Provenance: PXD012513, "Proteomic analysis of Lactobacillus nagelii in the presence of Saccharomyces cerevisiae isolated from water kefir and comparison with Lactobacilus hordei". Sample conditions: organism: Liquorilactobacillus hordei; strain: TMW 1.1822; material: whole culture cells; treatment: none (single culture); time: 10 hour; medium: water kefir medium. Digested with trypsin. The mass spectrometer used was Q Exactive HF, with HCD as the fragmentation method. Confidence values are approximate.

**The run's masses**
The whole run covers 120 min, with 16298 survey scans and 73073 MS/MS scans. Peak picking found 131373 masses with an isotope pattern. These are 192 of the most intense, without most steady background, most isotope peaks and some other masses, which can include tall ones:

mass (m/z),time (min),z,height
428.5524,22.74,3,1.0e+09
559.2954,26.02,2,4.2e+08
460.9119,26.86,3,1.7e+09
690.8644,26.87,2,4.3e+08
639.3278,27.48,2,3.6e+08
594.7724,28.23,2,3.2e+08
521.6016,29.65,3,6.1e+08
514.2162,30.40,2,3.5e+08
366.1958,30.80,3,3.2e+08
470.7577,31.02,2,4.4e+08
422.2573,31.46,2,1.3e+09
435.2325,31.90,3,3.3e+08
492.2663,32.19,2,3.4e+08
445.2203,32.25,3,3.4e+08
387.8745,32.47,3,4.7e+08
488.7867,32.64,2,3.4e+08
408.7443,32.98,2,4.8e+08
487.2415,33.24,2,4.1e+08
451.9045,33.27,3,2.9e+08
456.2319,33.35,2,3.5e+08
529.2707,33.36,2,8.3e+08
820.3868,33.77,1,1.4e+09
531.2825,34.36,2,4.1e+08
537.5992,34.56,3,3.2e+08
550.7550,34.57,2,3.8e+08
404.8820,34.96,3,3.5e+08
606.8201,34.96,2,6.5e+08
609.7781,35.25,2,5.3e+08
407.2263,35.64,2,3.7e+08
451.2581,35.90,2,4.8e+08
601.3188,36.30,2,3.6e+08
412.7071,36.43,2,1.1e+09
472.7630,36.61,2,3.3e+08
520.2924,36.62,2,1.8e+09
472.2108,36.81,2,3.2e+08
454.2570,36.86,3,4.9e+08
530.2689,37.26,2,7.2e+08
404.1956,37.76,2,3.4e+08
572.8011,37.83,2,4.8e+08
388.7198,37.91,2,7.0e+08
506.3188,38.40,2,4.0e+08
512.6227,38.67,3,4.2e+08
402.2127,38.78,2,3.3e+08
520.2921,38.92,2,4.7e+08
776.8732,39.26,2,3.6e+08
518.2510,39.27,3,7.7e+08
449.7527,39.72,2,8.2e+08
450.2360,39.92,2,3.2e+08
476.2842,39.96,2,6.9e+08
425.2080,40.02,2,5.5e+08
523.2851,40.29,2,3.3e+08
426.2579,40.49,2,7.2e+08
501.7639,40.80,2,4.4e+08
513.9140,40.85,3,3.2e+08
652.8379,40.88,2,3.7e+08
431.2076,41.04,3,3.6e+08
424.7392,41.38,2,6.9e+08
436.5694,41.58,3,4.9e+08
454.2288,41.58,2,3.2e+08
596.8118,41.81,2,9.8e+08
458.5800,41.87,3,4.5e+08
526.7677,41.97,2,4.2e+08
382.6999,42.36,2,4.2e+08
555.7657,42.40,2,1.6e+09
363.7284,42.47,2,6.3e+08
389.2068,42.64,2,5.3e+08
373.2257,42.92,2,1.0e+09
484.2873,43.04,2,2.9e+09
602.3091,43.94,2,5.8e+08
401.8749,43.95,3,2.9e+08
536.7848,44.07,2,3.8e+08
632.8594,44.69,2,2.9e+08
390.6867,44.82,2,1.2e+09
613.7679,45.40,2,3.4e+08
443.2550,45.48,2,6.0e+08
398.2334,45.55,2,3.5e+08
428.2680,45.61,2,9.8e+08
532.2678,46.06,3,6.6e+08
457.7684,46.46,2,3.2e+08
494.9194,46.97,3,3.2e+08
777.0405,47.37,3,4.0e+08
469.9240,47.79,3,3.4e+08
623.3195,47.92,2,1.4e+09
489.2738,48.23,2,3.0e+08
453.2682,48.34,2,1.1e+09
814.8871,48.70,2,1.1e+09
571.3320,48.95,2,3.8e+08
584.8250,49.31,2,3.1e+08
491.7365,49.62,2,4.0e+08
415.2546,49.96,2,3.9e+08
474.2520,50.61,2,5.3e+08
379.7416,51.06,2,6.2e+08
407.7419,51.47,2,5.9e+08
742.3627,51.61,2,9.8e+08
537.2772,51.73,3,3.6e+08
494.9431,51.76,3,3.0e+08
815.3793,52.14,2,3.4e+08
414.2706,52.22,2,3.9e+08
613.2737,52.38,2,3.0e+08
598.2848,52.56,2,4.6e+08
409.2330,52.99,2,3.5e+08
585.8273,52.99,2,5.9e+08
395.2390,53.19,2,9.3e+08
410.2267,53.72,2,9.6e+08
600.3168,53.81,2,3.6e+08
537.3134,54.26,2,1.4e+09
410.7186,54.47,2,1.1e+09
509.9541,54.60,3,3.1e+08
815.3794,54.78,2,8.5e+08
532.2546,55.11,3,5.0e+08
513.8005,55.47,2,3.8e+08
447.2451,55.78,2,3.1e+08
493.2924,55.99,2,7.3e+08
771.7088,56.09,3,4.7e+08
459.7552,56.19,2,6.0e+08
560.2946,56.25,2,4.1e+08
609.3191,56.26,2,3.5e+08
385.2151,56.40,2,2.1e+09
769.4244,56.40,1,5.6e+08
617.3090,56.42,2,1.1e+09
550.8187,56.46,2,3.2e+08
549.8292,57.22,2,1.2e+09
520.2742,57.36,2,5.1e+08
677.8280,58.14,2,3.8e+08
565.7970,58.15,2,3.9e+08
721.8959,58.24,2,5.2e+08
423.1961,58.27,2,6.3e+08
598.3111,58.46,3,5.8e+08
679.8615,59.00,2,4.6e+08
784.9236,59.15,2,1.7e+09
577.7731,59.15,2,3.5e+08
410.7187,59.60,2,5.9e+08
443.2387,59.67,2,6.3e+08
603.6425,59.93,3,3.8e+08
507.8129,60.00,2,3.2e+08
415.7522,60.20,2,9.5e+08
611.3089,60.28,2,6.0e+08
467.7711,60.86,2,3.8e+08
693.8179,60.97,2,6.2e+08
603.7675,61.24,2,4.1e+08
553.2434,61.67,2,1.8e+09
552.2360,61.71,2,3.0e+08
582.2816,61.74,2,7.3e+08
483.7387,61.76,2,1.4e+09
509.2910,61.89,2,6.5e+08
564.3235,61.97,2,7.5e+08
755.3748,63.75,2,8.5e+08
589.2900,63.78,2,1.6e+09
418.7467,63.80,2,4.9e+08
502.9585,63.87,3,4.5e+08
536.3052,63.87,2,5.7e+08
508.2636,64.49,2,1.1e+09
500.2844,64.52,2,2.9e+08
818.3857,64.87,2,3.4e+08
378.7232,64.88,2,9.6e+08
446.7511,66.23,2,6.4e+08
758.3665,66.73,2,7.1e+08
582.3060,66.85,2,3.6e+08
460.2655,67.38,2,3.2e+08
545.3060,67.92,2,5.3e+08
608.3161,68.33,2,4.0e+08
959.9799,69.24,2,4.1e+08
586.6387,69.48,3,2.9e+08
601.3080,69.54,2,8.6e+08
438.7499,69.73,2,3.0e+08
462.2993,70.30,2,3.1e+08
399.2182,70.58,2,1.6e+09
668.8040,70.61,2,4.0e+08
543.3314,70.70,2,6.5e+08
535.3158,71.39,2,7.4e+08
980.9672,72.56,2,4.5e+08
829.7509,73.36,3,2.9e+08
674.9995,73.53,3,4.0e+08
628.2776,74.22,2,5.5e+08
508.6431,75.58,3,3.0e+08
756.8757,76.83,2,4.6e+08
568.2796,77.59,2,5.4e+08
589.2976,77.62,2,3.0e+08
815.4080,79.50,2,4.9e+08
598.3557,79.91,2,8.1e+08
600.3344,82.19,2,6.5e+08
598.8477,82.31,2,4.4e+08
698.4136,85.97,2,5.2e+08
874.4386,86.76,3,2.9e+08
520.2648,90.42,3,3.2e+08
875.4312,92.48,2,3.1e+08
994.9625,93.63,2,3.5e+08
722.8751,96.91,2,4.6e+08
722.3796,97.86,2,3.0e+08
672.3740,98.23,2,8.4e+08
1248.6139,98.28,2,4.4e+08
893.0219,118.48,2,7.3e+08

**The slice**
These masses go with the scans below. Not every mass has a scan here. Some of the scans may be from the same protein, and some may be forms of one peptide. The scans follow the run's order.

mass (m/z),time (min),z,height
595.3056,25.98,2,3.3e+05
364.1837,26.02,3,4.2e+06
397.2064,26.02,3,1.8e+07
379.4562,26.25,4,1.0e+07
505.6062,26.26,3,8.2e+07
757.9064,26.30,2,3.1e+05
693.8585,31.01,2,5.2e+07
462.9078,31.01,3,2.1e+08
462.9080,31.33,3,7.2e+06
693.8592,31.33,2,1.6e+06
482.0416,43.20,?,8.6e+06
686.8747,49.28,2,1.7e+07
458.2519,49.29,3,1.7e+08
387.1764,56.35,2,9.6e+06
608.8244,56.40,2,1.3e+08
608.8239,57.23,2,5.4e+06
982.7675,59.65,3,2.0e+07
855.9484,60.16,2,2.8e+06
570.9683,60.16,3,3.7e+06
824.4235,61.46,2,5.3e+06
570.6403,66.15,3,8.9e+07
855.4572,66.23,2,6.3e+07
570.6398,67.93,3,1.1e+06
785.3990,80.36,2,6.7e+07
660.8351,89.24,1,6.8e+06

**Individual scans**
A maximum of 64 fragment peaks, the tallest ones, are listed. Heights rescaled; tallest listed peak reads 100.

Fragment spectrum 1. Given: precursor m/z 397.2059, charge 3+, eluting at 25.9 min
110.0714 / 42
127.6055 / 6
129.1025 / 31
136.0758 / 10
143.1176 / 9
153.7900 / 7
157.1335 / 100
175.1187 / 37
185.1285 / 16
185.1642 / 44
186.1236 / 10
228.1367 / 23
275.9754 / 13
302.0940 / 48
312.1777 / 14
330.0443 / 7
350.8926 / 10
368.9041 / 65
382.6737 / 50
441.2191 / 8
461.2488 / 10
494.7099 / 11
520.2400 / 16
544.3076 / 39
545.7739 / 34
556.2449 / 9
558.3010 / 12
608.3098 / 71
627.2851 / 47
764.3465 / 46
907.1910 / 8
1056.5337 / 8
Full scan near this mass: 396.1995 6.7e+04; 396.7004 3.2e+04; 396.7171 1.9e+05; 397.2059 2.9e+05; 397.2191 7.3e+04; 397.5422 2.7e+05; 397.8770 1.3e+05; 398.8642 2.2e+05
Shortlist:
- VLNVHADEHR (confident, 99%)
Fragment assignments: 382.67 is y6++; 627.29 is y5+; 764.35 is y6+; 185.16 is a2+; 110.07 is imm. H; 175.12 is y1+; 545.77 is y9++; 312.18 is y2+; 556.24 is y4+; 441.22 is y3+

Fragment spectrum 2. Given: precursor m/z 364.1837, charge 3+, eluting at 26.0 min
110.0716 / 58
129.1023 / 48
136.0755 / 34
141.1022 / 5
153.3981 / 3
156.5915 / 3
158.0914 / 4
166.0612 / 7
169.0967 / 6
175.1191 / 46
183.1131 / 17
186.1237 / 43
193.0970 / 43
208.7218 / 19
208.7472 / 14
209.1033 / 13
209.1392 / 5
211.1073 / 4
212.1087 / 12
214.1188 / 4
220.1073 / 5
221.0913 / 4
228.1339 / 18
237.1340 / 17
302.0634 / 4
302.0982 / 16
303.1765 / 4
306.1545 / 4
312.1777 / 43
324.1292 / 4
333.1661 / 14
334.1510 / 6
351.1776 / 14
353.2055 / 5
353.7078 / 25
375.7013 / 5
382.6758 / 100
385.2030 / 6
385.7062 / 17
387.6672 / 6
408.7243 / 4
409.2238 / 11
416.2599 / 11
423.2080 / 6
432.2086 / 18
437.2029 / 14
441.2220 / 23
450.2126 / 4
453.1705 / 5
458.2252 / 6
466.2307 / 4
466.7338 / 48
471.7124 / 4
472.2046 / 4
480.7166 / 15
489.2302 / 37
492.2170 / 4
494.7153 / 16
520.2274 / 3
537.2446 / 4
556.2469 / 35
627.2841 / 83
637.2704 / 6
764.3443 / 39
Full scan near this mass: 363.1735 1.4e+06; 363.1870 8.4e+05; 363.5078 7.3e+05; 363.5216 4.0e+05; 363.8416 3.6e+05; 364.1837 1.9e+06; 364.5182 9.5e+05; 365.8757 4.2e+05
Against scan 1, the neutral mass is about 99.07 Da lighter. The two peak together, so the shorter may have broken off the longer in the ion source. Recurring here: that scan's y1+, y2+, y3+, y4+, y5+, y6+ and y6++.
Shortlist:
- LNVHADEHR (confident, 99%)
Fragment assignments: 382.68 is y6++; 627.28 is y5+; 110.07 is imm. H; 175.12 is y1+; 312.18 is y2+; 186.12 is int(NV-CO); 764.34 is y6+; 489.23 is y8++; 556.25 is y4+; 441.22 is y3+; 228.13 is b2+; 432.21 is y7++; 237.13 is int(VH); 480.72 is y8-NH3++; 351.18 is int(NVH); 209.10 is int(HA); 212.11 is y3-H2O++; 423.21 is y3-H2O+; 209.14 is int(VH-CO); 453.17 is int(HADE); 158.09 is y1-NH3+; 211.11 is b2-NH3+; 324.13 is int(HAD); 214.12 is int(NV); 156.59 is y2++

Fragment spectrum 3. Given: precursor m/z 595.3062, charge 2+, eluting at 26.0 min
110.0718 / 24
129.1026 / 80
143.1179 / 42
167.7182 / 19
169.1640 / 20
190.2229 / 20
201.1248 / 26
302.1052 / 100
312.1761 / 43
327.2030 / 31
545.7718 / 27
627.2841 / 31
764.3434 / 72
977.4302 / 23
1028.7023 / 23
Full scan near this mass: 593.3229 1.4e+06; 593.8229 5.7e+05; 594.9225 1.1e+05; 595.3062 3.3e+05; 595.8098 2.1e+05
The same neutral mass as scan 1, in a different charge state and at about the same time. Recurring here: that scan's y2+, y5+, y6+ and y9++.
Shortlist:
- VLNVHADEHR (confident, 99%)
Fragment assignments: 764.34 is y6+; 312.18 is y2+; 627.28 is y5+; 327.20 is b3+; 545.77 is y9++; 110.07 is imm. H

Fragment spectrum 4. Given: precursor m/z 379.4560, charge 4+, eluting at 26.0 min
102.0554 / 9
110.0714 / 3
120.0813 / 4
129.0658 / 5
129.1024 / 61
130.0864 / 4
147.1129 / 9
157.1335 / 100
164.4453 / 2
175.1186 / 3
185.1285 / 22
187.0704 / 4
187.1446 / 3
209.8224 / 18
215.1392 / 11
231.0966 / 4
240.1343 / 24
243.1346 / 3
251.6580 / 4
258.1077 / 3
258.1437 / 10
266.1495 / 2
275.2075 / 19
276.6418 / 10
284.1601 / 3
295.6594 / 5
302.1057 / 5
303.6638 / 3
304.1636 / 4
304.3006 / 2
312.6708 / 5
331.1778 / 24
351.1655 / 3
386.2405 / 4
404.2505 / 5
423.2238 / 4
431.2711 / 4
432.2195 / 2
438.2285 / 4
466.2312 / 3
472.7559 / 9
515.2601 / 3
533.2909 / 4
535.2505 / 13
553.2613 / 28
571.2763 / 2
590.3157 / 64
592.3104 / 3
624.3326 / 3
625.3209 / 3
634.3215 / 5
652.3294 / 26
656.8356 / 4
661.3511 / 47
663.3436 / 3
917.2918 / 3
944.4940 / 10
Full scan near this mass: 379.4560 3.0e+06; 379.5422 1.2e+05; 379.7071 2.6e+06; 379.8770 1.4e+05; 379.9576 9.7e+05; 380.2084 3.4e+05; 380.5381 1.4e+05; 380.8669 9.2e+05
Shortlist:
- ALEEKPSVAGEEKK (confident, 99%)
Fragment assignments: 157.13 is a2+; 590.32 is y5+; 129.10 is y1-H2O+; 661.35 is y6+; 331.18 is y6++; 185.13 is b2+; 275.21 is y2+; 215.14 is int(LE-CO); 258.14 is y4-H2O++; 102.06 is imm. E; 472.76 is y9++; 147.11 is y1+; 404.25 is y3+; 295.66 is y5++; 129.07 is int(AG); 386.24 is y3-H2O+; 533.29 is y4+; 656.84 is y12-H2O++; 187.07 is int(GE); 130.09 is y1-NH3+; 258.11 is int(AGE); 243.13 is int(LE); 284.16 is int(PSV); 266.15 is int(PSV-H2O)

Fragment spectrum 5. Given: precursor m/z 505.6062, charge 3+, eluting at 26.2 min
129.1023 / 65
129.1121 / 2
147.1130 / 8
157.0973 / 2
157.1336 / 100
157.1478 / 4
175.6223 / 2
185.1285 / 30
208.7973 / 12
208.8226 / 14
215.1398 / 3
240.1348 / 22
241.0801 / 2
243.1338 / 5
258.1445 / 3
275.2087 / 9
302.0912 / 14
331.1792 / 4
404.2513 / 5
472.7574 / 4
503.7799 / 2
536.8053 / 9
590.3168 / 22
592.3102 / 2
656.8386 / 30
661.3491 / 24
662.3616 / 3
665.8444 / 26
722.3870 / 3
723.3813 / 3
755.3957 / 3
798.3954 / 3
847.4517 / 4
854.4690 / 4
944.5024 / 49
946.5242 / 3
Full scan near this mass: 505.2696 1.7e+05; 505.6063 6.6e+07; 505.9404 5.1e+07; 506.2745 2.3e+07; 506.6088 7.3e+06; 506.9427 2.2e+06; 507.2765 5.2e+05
The same neutral mass as scan 4, in a different charge state and at about the same time. Shared peaks include that scan's b2+, y1+, y2+, y3+, y5+, y6+, y6++ and y9++.
Shortlist:
- ALEEKPSVAGEEKK (confident, 99%)
Fragment assignments: 157.13 is a2+; 129.10 is y1-H2O+; 944.50 is y9+; 656.84 is y12-H2O++; 185.13 is b2+; 665.84 is y12++; 661.35 is y6+; 590.32 is y5+; 536.81 is y10++; 275.21 is y2+; 147.11 is y1+; 404.25 is y3+; 243.13 is int(LE); 472.76 is y9++; 854.47 is b8+; 331.18 is y6++; 847.45 is y8+; 755.40 is b7+; 722.39 is y13++; 258.14 is y4-H2O++; 215.14 is int(LE-CO)

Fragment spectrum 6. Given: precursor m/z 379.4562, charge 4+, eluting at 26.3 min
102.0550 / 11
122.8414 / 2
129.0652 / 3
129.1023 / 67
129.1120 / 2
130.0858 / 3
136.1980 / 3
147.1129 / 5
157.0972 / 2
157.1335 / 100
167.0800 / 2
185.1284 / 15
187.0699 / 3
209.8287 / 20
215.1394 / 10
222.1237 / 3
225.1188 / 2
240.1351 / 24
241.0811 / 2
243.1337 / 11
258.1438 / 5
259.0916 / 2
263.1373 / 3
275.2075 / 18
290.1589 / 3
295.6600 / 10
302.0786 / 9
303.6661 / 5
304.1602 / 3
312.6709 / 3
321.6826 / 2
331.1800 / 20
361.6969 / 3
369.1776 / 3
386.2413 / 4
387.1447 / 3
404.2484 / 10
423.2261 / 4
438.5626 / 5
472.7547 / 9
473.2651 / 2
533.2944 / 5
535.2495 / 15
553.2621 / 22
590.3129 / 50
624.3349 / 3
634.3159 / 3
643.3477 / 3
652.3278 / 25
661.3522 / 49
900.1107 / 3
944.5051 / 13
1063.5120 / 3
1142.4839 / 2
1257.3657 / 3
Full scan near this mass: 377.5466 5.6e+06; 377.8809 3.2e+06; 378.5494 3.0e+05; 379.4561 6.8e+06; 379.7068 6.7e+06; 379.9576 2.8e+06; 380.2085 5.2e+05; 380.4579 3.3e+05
Same precursor as scan 4 and at about the same time. Recurring here: that scan's y2+, y3+, y4+, y5+, y5++, y6+, y6++ and y9++.
Shortlist:
- ALEEKPSVAGEEKK (confident, 99%)
Fragment assignments: 157.13 is a2+; 129.10 is y1-H2O+; 590.31 is y5+; 661.35 is y6+; 331.18 is y6++; 275.21 is y2+; 185.13 is b2+; 944.51 is y9+; 243.13 is int(LE); 102.06 is imm. E; 404.25 is y3+; 295.66 is y5++; 215.14 is int(LE-CO); 472.75 is y9++; 258.14 is y4-H2O++; 147.11 is y1+; 533.29 is y4+; 386.24 is y3-H2O+; 130.09 is y1-NH3+; 187.07 is int(GE); 643.35 is y6-H2O+; 361.70 is y13++++; 129.07 is int(AG); 259.09 is int(EE); 241.08 is int(EE-H2O)

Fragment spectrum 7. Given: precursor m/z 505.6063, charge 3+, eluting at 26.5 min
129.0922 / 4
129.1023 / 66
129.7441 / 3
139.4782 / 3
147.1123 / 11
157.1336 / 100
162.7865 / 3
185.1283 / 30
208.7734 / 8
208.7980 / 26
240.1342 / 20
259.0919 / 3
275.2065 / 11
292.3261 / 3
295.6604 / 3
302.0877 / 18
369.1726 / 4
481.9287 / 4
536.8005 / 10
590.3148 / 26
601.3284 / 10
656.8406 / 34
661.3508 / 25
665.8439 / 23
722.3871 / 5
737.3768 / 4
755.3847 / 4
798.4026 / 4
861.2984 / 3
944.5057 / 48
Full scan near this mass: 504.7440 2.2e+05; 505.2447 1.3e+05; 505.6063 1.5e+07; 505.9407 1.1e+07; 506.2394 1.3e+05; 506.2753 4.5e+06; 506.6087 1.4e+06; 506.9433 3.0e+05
Same precursor as scan 5 and at about the same time. Shared peaks include scan 5's y1+, y2+, y5+, y6+, y9+, y10++, y12++ and y13++.
Shortlist:
- ALEEKPSVAGEEKK (confident, 99%)
Fragment assignments: 157.13 is a2+; 129.10 is y1-H2O+; 944.51 is y9+; 656.84 is y12-H2O++; 185.13 is b2+; 590.31 is y5+; 661.35 is y6+; 665.84 is y12++; 147.11 is y1+; 275.21 is y2+; 536.80 is y10++; 601.33 is y11++; 722.39 is y13++; 755.38 is b7+; 737.38 is b7-H2O+; 481.93 is y13+++; 295.66 is y5++; 259.09 is int(EE)

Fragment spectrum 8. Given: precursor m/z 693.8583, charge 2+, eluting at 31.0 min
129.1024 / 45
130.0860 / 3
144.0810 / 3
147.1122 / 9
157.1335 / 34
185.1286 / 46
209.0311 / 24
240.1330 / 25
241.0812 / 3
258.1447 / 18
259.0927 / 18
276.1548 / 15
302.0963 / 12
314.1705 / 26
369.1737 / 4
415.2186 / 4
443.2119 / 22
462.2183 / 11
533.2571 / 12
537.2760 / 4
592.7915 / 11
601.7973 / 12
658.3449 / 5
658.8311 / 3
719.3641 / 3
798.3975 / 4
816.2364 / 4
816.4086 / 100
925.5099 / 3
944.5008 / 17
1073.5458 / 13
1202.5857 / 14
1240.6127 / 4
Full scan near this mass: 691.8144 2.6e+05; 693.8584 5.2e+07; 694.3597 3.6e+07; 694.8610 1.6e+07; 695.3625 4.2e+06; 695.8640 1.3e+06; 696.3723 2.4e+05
Relative to scan 4, this peptide measures about 128.09 Da lighter. The peaks in common include that scan's b2+ and y1+. Shifted by that mass: that scan's y3+ to 276.15 (y2+ here), y5+ to 462.22 (y4+ here), y6+ to 533.26 (y5+ here).
Shortlist:
- ALEEKPSVAGEEK (confident, 99%)
Fragment assignments: 816.41 is y8+; 185.13 is b2+; 129.10 is y1-H2O+; 157.13 is a2+; 314.17 is b3+; 443.21 is b4+; 259.09 is int(EE); 258.14 is y2-H2O+; 944.50 is y9+; 276.15 is y2+; 1202.59 is y11+; 1073.55 is y10+; 601.80 is y11++; 533.26 is y5+; 592.79 is y11-H2O++; 462.22 is y4+; 147.11 is y1+; 658.34 is y12++; 415.22 is a4+; 798.40 is y8-H2O+; 537.28 is y10++; 1240.61 is b12+; 241.08 is int(EE-H2O); 719.36 is y7+; 925.51 is b9+; 130.09 is y1-NH3+

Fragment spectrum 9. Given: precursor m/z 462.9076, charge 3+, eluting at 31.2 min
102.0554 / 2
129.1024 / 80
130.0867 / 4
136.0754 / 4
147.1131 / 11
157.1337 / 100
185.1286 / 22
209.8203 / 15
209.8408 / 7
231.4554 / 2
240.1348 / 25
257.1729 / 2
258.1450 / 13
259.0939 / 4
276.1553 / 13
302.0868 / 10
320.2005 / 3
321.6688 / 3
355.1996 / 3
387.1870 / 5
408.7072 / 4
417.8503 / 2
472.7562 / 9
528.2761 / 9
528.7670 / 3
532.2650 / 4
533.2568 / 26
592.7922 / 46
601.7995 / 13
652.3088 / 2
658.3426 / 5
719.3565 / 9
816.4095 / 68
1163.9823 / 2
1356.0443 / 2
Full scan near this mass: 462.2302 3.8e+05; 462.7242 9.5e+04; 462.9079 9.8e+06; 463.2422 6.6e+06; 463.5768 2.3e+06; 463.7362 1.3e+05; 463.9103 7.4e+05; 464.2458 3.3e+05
Same neutral mass as scan 8, at another charge and at about the same time. Recurring here: that scan's b2+, y1+, y2+, y5+, y7+, y8+, y11++ and y12++.
Shortlist:
- ALEEKPSVAGEEK (confident, 99%)
Fragment assignments: 157.13 is a2+; 129.10 is y1-H2O+; 816.41 is y8+; 592.79 is y11-H2O++; 533.26 is y5+; 185.13 is b2+; 601.80 is y11++; 258.15 is y2-H2O+; 276.16 is y2+; 147.11 is y1+; 528.28 is y10-H2O++; 472.76 is y9++; 719.36 is y7+; 658.34 is y12++; 387.19 is y3-H2O+; 130.09 is y1-NH3+; 408.71 is y8++; 259.09 is int(EE); 355.20 is int(EKP); 528.77 is y10-NH3++; 102.06 is imm. E

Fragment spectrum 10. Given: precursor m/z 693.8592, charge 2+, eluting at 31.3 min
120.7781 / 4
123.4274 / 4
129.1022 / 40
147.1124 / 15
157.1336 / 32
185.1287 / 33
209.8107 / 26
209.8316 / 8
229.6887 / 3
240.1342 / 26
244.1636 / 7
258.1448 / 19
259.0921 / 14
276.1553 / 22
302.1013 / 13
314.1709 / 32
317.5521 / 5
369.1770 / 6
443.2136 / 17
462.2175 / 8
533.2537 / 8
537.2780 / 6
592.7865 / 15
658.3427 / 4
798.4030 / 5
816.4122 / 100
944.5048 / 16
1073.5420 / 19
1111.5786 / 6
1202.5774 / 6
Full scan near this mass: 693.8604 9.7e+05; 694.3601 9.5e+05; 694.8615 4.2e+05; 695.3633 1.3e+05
The same precursor as scan 8 and at about the same time. The peaks in common include scan 8's y4+, y5+, y8+, y9+, y10+, y10++, y11+ and y12++.
Shortlist:
- ALEEKPSVAGEEK (confident, 99%)
Fragment assignments: 816.41 is y8+; 129.10 is y1-H2O+; 185.13 is b2+; 157.13 is a2+; 314.17 is b3+; 276.16 is y2+; 1073.54 is y10+; 258.14 is y2-H2O+; 443.21 is b4+; 944.50 is y9+; 592.79 is y11-H2O++; 147.11 is y1+; 259.09 is int(EE); 533.25 is y5+; 462.22 is y4+; 537.28 is y10++; 1111.58 is b11+; 1202.58 is y11+; 798.40 is y8-H2O+; 658.34 is y12++

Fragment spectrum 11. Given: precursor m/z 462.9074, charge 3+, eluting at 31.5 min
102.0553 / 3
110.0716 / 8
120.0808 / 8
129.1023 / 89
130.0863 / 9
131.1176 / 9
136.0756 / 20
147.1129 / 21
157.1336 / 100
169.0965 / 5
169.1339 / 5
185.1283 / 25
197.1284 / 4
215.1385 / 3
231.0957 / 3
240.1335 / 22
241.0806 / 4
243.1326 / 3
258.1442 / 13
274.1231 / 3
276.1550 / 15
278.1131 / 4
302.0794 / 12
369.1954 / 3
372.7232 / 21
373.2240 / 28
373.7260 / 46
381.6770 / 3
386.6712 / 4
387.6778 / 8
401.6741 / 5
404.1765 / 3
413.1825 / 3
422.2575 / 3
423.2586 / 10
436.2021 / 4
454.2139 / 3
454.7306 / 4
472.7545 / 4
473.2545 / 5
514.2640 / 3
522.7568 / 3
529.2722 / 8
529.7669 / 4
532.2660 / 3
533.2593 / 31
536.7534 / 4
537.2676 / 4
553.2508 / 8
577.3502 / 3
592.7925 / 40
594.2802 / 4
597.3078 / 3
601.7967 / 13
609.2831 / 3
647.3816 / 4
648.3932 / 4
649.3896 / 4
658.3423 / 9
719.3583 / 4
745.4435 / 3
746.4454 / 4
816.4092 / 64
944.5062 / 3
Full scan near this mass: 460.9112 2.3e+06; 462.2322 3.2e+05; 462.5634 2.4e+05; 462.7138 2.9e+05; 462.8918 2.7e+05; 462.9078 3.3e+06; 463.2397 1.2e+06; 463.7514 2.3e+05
The same precursor as scan 9 and at about the same time. Recurring here: scan 9's y1+, y2+, y5+, y7+, y8+, y9++, y11++ and y12++.
Shortlist:
- ALEEKPSVAGEEK (confident, 99%)
Fragment assignments: 157.13 is a2+; 129.10 is y1-H2O+; 816.41 is y8+; 592.79 is y11-H2O++; 533.26 is y5+; 185.13 is b2+; 147.11 is y1+; 276.16 is y2+; 601.80 is y11++; 258.14 is y2-H2O+; 658.34 is y12++; 130.09 is y1-NH3+; 472.75 is y9++; 719.36 is y7+; 215.14 is int(LE-CO); 944.51 is y9+; 369.20 is b7-H2O++; 243.13 is int(LE); 102.06 is imm. E

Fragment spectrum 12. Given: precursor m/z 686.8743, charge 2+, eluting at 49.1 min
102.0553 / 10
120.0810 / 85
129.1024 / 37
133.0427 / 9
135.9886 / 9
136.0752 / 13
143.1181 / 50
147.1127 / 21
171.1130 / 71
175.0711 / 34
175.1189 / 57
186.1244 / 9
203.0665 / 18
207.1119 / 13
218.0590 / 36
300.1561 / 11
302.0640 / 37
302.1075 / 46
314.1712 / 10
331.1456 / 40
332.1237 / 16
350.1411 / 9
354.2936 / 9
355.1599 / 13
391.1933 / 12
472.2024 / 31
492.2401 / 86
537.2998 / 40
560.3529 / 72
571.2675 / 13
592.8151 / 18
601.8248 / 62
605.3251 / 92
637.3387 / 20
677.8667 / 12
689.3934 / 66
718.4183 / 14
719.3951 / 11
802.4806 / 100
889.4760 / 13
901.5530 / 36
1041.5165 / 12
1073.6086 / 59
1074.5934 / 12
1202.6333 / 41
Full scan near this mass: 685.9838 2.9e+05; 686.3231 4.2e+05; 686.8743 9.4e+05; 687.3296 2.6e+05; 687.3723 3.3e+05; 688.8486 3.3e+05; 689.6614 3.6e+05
Shortlist:
- VAEGDVLEGTVKR (leaning, 65%)
- VAEGDVIEGTVKR (doubtful, 35%)
The I/L forms fit the peaks equally well.
Fragment assignments, taking the likeliest candidate: 802.48 is y7+; 560.35 is y5+; 171.11 is b2+; 689.39 is y6+; 601.82 is y11++; 1073.61 is y10+; 175.12 is y1+; 143.12 is a2+; 1202.63 is y11+; 537.30 is y10++; 901.55 is y8+; 472.20 is b5+; 637.34 is y12++; 592.82 is y11-H2O++; 571.27 is b6+; 677.87 is precursor-H2O++; 300.16 is b3+; 102.06 is imm. E
Likely interfering peptide: DSFEDKSDKDGNIITSER, 3+, precursor 685.99. Ions: 203.07 is b2+; 391.19 is y3+; 492.24 is y4+; 605.33 is y5+; 889.48 is y8+

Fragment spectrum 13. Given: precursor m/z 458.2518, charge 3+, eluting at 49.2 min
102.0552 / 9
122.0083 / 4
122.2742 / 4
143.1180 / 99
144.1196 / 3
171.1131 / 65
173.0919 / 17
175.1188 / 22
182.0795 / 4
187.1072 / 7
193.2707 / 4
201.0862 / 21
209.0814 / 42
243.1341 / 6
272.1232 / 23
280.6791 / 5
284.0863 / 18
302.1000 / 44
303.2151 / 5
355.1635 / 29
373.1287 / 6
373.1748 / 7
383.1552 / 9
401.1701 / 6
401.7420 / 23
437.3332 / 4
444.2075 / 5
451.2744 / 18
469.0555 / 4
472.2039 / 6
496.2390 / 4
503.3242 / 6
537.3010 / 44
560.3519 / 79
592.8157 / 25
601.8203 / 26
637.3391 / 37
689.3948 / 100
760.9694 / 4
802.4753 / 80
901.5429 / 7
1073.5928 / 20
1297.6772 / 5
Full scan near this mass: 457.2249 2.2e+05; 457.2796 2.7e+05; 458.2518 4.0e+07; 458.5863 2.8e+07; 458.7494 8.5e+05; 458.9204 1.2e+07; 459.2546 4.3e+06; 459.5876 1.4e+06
Shortlist:
- VAEGDVLEGTVKR (leaning, 65%)
- VAEGDVIEGTVKR (doubtful, 35%)
The I/L forms fit the peaks equally well.
Fragment assignments, taking the likeliest candidate: 689.39 is y6+; 143.12 is a2+; 802.48 is y7+; 560.35 is y5+; 171.11 is b2+; 302.10 is int(EGD); 537.30 is y10++; 637.34 is y12++; 601.82 is y11++; 592.82 is y11-H2O++; 272.12 is int(GDV); 401.74 is y7++; 175.12 is y1+; 201.09 is int(AE); 1073.59 is y10+; 284.09 is int(EGD-H2O); 451.27 is y8++; 173.09 is int(AE-CO); 102.06 is imm. E; 901.54 is y8+; 503.32 is y4+; 243.13 is int(LE); 472.20 is b5+; 303.22 is y2+; 280.68 is y5++; 444.21 is a5+; 144.12 is a2+ iso1

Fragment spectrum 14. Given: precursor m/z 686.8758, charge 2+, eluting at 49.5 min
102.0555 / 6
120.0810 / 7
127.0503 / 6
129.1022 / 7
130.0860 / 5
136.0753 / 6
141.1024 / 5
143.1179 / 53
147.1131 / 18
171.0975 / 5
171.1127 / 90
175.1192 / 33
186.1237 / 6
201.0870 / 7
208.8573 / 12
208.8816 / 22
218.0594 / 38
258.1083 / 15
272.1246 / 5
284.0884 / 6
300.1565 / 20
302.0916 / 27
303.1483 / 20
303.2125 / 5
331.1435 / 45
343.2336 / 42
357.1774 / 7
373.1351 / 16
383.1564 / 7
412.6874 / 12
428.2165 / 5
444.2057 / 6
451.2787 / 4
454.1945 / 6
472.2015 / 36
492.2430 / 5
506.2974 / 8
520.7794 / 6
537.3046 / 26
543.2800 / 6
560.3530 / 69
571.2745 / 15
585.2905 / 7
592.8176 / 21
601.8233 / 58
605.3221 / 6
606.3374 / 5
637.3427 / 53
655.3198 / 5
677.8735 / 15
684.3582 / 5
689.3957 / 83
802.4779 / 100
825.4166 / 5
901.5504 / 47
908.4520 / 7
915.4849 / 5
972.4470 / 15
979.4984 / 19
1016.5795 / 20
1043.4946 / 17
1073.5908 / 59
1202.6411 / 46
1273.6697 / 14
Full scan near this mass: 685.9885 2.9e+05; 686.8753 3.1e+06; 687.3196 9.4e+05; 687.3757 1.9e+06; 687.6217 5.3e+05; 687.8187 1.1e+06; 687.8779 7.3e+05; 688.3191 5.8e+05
Shortlist:
- VAEGDVLEGTVKR (leaning, 65%)
- VAEGDVIEGTVKR (doubtful, 35%)
The I/L forms fit the peaks equally well.
Fragment assignments, taking the likeliest candidate: 802.48 is y7+; 171.11 is b2+; 689.40 is y6+; 560.35 is y5+; 1073.59 is y10+; 601.82 is y11++; 637.34 is y12++; 143.12 is a2+; 901.55 is y8+; 1202.64 is y11+; 472.20 is b5+; 175.12 is y1+; 537.30 is y10++; 592.82 is y11-H2O++; 300.16 is b3+; 1016.58 is y9+; 373.14 is int(AEGD); 258.11 is int(AEG); 677.87 is precursor-H2O++; 571.27 is b6+; 1273.67 is y12+; 201.09 is int(AE); 357.18 is b4+; 454.19 is b5-H2O+; 543.28 is a6+; 102.06 is imm. E; 684.36 is b7+; 303.21 is y2+; 272.12 is int(GDV); 451.28 is y8++

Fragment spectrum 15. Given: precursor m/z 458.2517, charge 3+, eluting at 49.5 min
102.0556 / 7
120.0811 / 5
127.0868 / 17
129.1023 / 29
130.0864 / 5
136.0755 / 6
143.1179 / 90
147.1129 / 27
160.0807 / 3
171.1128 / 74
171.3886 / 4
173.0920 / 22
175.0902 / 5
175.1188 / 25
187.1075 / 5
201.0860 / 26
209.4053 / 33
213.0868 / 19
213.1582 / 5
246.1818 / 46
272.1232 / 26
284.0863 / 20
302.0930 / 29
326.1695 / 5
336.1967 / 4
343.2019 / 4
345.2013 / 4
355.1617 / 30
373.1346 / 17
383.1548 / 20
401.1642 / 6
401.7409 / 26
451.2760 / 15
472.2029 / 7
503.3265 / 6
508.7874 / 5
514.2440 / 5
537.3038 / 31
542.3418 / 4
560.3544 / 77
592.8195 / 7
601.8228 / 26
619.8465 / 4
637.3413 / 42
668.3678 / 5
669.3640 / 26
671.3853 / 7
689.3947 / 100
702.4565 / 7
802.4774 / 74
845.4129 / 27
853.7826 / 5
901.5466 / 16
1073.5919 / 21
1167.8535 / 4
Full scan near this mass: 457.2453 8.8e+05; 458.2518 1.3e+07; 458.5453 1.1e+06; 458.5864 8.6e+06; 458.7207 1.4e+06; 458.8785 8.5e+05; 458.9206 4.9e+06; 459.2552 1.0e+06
Shortlist:
- VAEGDVLEGTVKR (leaning, 65%)
- VAEGDVIEGTVKR (doubtful, 35%)
The I/L forms fit the peaks equally well.
Fragment assignments, taking the likeliest candidate: 689.39 is y6+; 143.12 is a2+; 560.35 is y5+; 802.48 is y7+; 171.11 is b2+; 637.34 is y12++; 537.30 is y10++; 601.82 is y11++; 201.09 is int(AE); 272.12 is int(GDV); 401.74 is y7++; 175.12 is y1+; 173.09 is int(AE-CO); 1073.59 is y10+; 373.13 is int(AEGD); 901.55 is y8+; 451.28 is y8++; 592.82 is y11-H2O++; 102.06 is imm. E; 472.20 is b5+; 671.39 is y6-H2O+; 401.16 is int(EGDV); 503.33 is y4+; 213.16 is int(VL); 508.79 is y9++; 345.20 is y6++; 336.20 is y6-H2O++; 542.34 is y5-H2O+

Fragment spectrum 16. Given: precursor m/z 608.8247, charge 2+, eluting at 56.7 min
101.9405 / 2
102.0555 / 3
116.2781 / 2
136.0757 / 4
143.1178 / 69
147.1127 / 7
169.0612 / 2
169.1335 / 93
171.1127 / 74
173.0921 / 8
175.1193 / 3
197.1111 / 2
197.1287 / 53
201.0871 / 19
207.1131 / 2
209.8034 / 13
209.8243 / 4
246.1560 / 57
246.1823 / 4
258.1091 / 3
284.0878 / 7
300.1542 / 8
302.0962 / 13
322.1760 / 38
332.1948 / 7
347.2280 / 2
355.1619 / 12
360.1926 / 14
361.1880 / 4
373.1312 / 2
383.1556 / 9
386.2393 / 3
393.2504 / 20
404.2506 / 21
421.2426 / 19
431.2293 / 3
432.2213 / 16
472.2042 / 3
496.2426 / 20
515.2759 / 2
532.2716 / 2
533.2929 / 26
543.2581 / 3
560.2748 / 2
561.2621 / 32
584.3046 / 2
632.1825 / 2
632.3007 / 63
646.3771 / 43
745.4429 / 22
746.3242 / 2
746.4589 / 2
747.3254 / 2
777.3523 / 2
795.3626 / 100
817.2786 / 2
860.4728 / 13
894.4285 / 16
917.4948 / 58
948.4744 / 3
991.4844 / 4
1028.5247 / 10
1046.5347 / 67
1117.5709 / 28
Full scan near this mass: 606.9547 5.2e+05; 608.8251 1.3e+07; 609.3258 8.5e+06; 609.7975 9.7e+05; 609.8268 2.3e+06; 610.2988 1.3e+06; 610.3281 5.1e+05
Shortlist:
- VAEGDVLEGTVK (leaning, 65%)
- VAEGDVIEGTVK (doubtful, 35%)
The I/L forms fit the peaks equally well.
Fragment assignments, taking the likeliest candidate: 171.11 is b2+; 143.12 is a2+; 1046.53 is y10+; 917.49 is y9+; 646.38 is y6+; 1117.57 is y11+; 533.29 is y5+; 745.44 is y7+; 404.25 is y4+; 302.10 is int(EGD); 860.47 is y8+; 1028.52 is y10-H2O+; 300.15 is b3+; 147.11 is y1+; 284.09 is int(EGD-H2O); 246.18 is y2+; 472.20 is b5+; 386.24 is y4-H2O+; 102.06 is imm. E; 258.11 is int(AEG); 347.23 is y3+

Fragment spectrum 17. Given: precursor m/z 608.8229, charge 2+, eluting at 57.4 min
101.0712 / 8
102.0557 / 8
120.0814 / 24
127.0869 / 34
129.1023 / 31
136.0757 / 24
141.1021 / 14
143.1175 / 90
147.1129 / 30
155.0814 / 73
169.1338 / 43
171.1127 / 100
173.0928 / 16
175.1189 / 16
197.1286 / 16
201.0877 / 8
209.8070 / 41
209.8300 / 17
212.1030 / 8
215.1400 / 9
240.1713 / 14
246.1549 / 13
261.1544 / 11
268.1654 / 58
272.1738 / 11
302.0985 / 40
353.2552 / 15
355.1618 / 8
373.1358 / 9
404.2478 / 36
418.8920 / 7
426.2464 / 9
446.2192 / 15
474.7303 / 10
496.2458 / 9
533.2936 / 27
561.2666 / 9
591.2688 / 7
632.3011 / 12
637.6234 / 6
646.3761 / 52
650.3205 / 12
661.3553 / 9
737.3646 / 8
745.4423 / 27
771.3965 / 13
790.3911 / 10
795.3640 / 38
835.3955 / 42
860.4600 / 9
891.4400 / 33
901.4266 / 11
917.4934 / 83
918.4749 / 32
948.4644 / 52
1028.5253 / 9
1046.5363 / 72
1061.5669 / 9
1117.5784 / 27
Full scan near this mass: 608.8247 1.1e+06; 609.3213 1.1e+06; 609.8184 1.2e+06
Shortlist:
- VAEGDVLEGTVK (leaning, 65%)
- VAEGDVIEGTVK (doubtful, 35%)
The I/L forms fit the peaks equally well.
Fragment assignments, taking the likeliest candidate: 171.11 is b2+; 143.12 is a2+; 917.49 is y9+; 1046.54 is y10+; 646.38 is y6+; 302.10 is int(EGD); 404.25 is y4+; 129.10 is y1-H2O+; 147.11 is y1+; 533.29 is y5+; 1117.58 is y11+; 745.44 is y7+; 373.14 is int(AEGD); 1028.53 is y10-H2O+; 102.06 is imm. E

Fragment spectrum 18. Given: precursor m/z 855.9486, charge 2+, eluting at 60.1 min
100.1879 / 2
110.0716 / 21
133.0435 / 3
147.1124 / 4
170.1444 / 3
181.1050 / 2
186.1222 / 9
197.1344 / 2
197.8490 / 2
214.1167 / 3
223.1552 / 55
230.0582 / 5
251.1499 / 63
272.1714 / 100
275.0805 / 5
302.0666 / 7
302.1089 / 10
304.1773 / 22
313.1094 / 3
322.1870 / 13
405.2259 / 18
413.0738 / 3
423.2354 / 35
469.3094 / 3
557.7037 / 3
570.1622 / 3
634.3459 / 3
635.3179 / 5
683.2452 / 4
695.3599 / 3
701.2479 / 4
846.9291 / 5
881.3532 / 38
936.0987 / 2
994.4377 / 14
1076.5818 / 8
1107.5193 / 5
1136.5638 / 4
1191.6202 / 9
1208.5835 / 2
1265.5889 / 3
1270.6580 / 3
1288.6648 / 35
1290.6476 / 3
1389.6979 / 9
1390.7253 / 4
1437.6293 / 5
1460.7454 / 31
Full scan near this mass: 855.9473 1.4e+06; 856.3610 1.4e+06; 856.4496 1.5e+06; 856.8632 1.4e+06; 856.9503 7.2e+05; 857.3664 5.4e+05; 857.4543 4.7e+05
Shortlist:
- HIATPN[Deamidated]EVLTSGETIK (fairly confident, 90%)
Fragment assignments: 251.15 is b2+; 223.16 is a2+; 423.24 is b4+; 1288.66 is y12+; 1460.75 is y14+; 304.18 is b3-H2O+; 110.07 is imm. H; 405.23 is b4-H2O+; 322.19 is b3+; 1389.70 is y13+; 1191.62 is y11+; 1076.58 is y10+; 635.32 is b6+; 147.11 is y1+; 695.36 is y13++; 1270.66 is y12-H2O+; 634.35 is y6+

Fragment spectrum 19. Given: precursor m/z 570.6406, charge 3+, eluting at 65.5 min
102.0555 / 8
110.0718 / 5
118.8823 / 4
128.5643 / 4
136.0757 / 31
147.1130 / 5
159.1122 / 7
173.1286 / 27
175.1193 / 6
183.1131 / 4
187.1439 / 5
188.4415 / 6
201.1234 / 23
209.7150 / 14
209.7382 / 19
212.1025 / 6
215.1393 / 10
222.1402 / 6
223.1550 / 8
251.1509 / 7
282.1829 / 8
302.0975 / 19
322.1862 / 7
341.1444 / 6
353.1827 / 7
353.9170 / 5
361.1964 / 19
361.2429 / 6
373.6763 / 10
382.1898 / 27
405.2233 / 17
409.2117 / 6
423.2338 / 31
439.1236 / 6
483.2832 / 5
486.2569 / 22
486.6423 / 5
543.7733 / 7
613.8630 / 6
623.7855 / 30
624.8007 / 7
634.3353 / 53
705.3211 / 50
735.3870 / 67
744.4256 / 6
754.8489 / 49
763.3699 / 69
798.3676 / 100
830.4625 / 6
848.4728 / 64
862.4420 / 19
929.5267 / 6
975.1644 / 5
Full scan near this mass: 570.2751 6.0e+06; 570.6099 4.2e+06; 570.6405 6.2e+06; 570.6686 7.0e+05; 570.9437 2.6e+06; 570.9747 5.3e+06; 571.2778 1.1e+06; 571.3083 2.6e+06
Relative to scan 18, the neutral mass is about 0.98 Da lighter. The peaks in common include scan 18's b2+, b3+, b4+ and y1+. Shifted by that mass: that scan's b6+ to 634.34.
Shortlist:
- HIATPNEVLTSGETIK (confident, 99%)
Fragment assignments: 763.37 is b7+; 735.39 is y7+; 848.47 is y8+; 634.34 is b6+; 423.23 is b4+; 382.19 is b7++; 862.44 is b8+; 405.22 is b4-H2O+; 215.14 is int(LT); 373.68 is b7-NH3++; 223.16 is a2+; 102.06 is imm. E; 251.15 is b2+; 322.19 is b3+; 341.14 is int(PNE); 929.53 is y9-H2O+; 212.10 is int(PN); 361.24 is y3+; 830.46 is y8-H2O+; 187.14 is int(LT-CO); 110.07 is imm. H; 147.11 is y1+

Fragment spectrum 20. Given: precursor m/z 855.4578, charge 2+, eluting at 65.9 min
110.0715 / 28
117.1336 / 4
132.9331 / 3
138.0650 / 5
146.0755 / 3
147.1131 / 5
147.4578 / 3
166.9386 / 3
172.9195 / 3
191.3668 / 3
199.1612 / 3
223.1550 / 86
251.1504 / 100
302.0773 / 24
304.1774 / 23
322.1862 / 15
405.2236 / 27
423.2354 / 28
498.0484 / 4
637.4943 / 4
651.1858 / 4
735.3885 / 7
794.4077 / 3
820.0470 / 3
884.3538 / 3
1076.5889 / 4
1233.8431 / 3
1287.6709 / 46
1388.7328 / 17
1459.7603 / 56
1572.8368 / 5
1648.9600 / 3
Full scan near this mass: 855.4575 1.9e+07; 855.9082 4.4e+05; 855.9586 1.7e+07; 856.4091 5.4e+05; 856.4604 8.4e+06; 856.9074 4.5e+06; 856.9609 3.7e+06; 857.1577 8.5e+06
Same neutral mass as scan 19, at another charge and at about the same time. Shared peaks include that scan's b2+, b3+, b4+, y1+ and y7+.
Shortlist:
- HIATPNEVLTSGETIK (fairly confident, 90%)
Fragment assignments: 251.15 is b2+; 223.16 is a2+; 1459.76 is y14+; 1287.67 is y12+; 423.24 is b4+; 110.07 is imm. H; 405.22 is b4-H2O+; 304.18 is b3-H2O+; 1388.73 is y13+; 322.19 is b3+; 735.39 is y7+; 1572.84 is y15+; 147.11 is y1+; 1076.59 is b10+

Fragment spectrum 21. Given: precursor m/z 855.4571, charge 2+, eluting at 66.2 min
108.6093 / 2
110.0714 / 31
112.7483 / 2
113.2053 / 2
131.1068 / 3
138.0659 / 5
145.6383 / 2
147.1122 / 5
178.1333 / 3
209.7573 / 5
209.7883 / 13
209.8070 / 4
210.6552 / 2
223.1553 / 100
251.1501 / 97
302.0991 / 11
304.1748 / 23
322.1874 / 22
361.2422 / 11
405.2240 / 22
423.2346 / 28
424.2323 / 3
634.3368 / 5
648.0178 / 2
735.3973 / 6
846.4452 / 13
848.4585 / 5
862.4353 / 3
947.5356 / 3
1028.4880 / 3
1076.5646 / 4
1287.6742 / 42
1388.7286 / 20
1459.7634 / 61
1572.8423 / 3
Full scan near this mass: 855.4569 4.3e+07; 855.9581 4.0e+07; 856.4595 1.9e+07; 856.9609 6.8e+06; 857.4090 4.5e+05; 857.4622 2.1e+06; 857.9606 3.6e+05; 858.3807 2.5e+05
The same neutral mass as scan 19, at another charge. The peaks in common include scan 19's b3+, b4+, b6+, b8+, y1+, y3+, y7+ and y8+.
Shortlist:
- HIATPNEVLTSGETIK (confident, 99%)
Fragment assignments: 223.16 is a2+; 251.15 is b2+; 1459.76 is y14+; 1287.67 is y12+; 110.07 is imm. H; 423.23 is b4+; 304.17 is b3-H2O+; 322.19 is b3+; 405.22 is b4-H2O+; 1388.73 is y13+; 846.45 is precursor-H2O++; 361.24 is y3+; 735.40 is y7+; 147.11 is y1+; 848.46 is y8+; 634.34 is b6+; 1076.56 is b10+; 1572.84 is y15+; 947.54 is y9+; 862.44 is b8+

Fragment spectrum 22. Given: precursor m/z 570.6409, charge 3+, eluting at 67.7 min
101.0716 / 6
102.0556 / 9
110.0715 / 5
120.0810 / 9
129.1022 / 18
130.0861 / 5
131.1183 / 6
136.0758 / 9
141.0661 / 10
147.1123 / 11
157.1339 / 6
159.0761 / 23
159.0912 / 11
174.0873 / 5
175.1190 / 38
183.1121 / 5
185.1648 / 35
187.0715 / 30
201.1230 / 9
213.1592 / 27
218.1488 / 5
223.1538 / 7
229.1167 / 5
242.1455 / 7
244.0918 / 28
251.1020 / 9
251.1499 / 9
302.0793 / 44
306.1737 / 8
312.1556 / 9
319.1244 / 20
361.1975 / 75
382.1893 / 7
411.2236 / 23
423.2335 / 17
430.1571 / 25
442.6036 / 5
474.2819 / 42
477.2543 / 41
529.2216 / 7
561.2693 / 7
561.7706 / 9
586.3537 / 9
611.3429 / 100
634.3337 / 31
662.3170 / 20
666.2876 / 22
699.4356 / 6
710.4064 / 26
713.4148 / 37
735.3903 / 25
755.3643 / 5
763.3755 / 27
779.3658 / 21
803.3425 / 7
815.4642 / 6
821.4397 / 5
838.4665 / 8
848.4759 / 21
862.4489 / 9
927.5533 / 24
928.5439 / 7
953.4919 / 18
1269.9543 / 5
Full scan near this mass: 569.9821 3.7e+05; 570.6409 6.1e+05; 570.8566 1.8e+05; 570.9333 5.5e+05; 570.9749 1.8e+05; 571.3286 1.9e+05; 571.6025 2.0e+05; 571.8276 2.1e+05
Same neutral mass as scan 20, at another charge, but 2 min later. Shared peaks include that scan's b2+, b4+, y1+ and y7+.
Shortlist:
- HIATPNEVLTSGETIK (fairly confident, 90%)
Fragment assignments: 474.28 is y9++; 634.33 is b6+; 763.38 is b7+; 735.39 is y7+; 848.48 is y8+; 129.10 is y1-H2O+; 423.23 is b4+; 147.11 is y1+; 251.15 is b2+; 102.06 is imm. E; 862.45 is b8+; 223.15 is a2+; 382.19 is b7++; 130.09 is y1-NH3+; 110.07 is imm. H

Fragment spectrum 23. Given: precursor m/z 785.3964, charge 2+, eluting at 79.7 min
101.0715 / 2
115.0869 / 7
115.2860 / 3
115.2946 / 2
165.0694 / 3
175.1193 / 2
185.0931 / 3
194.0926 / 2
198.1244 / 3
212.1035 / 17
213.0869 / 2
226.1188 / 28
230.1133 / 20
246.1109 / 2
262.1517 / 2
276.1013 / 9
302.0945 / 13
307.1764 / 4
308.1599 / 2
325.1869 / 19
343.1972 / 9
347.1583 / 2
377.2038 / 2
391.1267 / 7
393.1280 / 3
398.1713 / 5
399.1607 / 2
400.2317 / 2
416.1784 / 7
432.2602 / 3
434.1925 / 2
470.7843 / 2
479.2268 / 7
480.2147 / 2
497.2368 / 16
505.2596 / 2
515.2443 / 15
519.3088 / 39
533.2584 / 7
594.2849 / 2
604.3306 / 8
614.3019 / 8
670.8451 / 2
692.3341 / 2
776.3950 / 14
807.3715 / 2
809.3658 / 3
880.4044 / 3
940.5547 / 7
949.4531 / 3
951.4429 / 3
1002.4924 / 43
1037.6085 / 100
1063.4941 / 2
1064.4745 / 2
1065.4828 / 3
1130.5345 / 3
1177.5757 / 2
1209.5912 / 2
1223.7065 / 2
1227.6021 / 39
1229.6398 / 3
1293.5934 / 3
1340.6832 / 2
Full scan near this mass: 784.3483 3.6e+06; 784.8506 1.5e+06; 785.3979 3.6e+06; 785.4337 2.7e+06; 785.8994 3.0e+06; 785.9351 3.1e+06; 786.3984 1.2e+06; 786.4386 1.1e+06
Shortlist:
- QTLPQPWDNITEK (confident, 99%)
Fragment assignments: 1002.49 is y8+; 1227.60 is y10+; 230.11 is b2+; 325.19 is b3-H2O+; 212.10 is b2-H2O+; 776.40 is precursor-H2O++; 343.20 is b3+; 604.33 is y5+; 614.30 is y10++; 949.45 is b8-NH3+; 1130.53 is y9+; 213.09 is b2-NH3+; 670.85 is y11++; 101.07 is a1+; 1063.49 is b9-NH3+; 1209.59 is y10-H2O+; 1340.68 is y11+; 377.20 is y3+

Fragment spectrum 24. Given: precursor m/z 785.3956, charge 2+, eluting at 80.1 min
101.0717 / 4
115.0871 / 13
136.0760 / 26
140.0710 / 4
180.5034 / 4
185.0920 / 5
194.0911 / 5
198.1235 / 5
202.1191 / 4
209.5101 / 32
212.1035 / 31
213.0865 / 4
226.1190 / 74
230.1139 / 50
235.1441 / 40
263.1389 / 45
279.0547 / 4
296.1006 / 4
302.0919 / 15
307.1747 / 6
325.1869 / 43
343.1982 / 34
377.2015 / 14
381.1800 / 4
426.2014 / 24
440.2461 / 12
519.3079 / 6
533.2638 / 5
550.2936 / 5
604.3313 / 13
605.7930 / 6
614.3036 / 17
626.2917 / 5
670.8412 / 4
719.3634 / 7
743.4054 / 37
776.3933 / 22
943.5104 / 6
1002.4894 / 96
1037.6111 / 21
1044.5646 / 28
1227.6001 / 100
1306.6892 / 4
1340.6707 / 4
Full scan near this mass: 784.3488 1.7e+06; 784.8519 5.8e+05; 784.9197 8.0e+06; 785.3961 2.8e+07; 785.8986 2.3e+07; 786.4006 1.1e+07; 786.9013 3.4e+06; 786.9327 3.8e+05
Same precursor as scan 23 and at about the same time. Recurring here: scan 23's b3+, y3+, y5+, y8+, y10+, y10++, y11+ and y11++.
Shortlist:
- QTLPQPWDNITEK (confident, 99%)
Fragment assignments: 1227.60 is y10+; 1002.49 is y8+; 226.12 is int(PQ); 230.11 is b2+; 325.19 is b3-H2O+; 343.20 is b3+; 212.10 is b2-H2O+; 776.39 is precursor-H2O++; 614.30 is y10++; 377.20 is y3+; 604.33 is y5+; 440.25 is b4+; 719.36 is y6+; 605.79 is y10-NH3++; 198.12 is int(PQ-CO); 550.29 is b5-H2O+; 626.29 is int(PWDNI); 202.12 is a2+; 101.07 is a1+; 670.84 is y11++; 213.09 is b2-NH3+; 1340.67 is y11+

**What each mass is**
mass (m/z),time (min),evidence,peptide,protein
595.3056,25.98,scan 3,VLNVHADEHR,30S ribosomal protein S1 (A0A3S6QPJ1)
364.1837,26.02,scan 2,LNVHADEHR,30S ribosomal protein S1 (A0A3S6QPJ1)
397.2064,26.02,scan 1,VLNVHADEHR,30S ribosomal protein S1 (A0A3S6QPJ1)
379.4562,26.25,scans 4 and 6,ALEEKPSVAGEEKK,30S ribosomal protein S1 (A0A3S6QPJ1)
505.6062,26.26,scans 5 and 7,ALEEKPSVAGEEKK,30S ribosomal protein S1 (A0A3S6QPJ1)
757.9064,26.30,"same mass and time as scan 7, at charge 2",ALEEKPSVAGEEKK,30S ribosomal protein S1 (A0A3S6QPJ1)
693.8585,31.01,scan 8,ALEEKPSVAGEEK,30S ribosomal protein S1 (A0A3S6QPJ1)
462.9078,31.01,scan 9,ALEEKPSVAGEEK,30S ribosomal protein S1 (A0A3S6QPJ1)
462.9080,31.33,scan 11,ALEEKPSVAGEEK,30S ribosomal protein S1 (A0A3S6QPJ1)
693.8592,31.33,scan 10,ALEEKPSVAGEEK,30S ribosomal protein S1 (A0A3S6QPJ1)
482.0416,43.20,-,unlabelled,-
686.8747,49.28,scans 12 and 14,VAEGDVLEGTVKR (I or L uncertain),30S ribosomal protein S1 (A0A3S6QPJ1)
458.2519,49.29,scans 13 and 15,VAEGDVLEGTVKR (I or L uncertain),30S ribosomal protein S1 (A0A3S6QPJ1)
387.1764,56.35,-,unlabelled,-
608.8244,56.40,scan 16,VAEGDVLEGTVK (I or L uncertain),30S ribosomal protein S1 (A0A3S6QPJ1)
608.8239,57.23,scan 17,VAEGDVLEGTVK (I or L uncertain),30S ribosomal protein S1 (A0A3S6QPJ1)
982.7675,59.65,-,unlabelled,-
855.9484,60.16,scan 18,HIATPN[Deamidated]EVLTSGETIK,30S ribosomal protein S1 (A0A3S6QPJ1)
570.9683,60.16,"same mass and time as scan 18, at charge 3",HIATPN[Deamidated]EVLTSGETIK,30S ribosomal protein S1 (A0A3S6QPJ1)
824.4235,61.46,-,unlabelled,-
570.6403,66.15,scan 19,HIATPNEVLTSGETIK,30S ribosomal protein S1 (A0A3S6QPJ1)
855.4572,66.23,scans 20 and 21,HIATPNEVLTSGETIK,30S ribosomal protein S1 (A0A3S6QPJ1)
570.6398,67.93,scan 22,HIATPNEVLTSGETIK,30S ribosomal protein S1 (A0A3S6QPJ1)
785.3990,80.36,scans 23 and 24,QTLPQPWDNITEK,30S ribosomal protein S1 (A0A3S6QPJ1)
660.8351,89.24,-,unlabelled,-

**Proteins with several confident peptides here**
- Scans 1, 2, 3, 4, 5, 6, 7, 8, 9, 10, 11, 12, 13, 14, 15, 16, 17, 18, 19, 20, 21, 22, 23 and 24: 8 peptides of 30S ribosomal protein S1 (BSQ49_06375, A0A3S6QPJ1, Liquorilactobacillus hordei). These scans cover residues 270-295, 322-337, 340-349 and 356-369 of its 401 residues.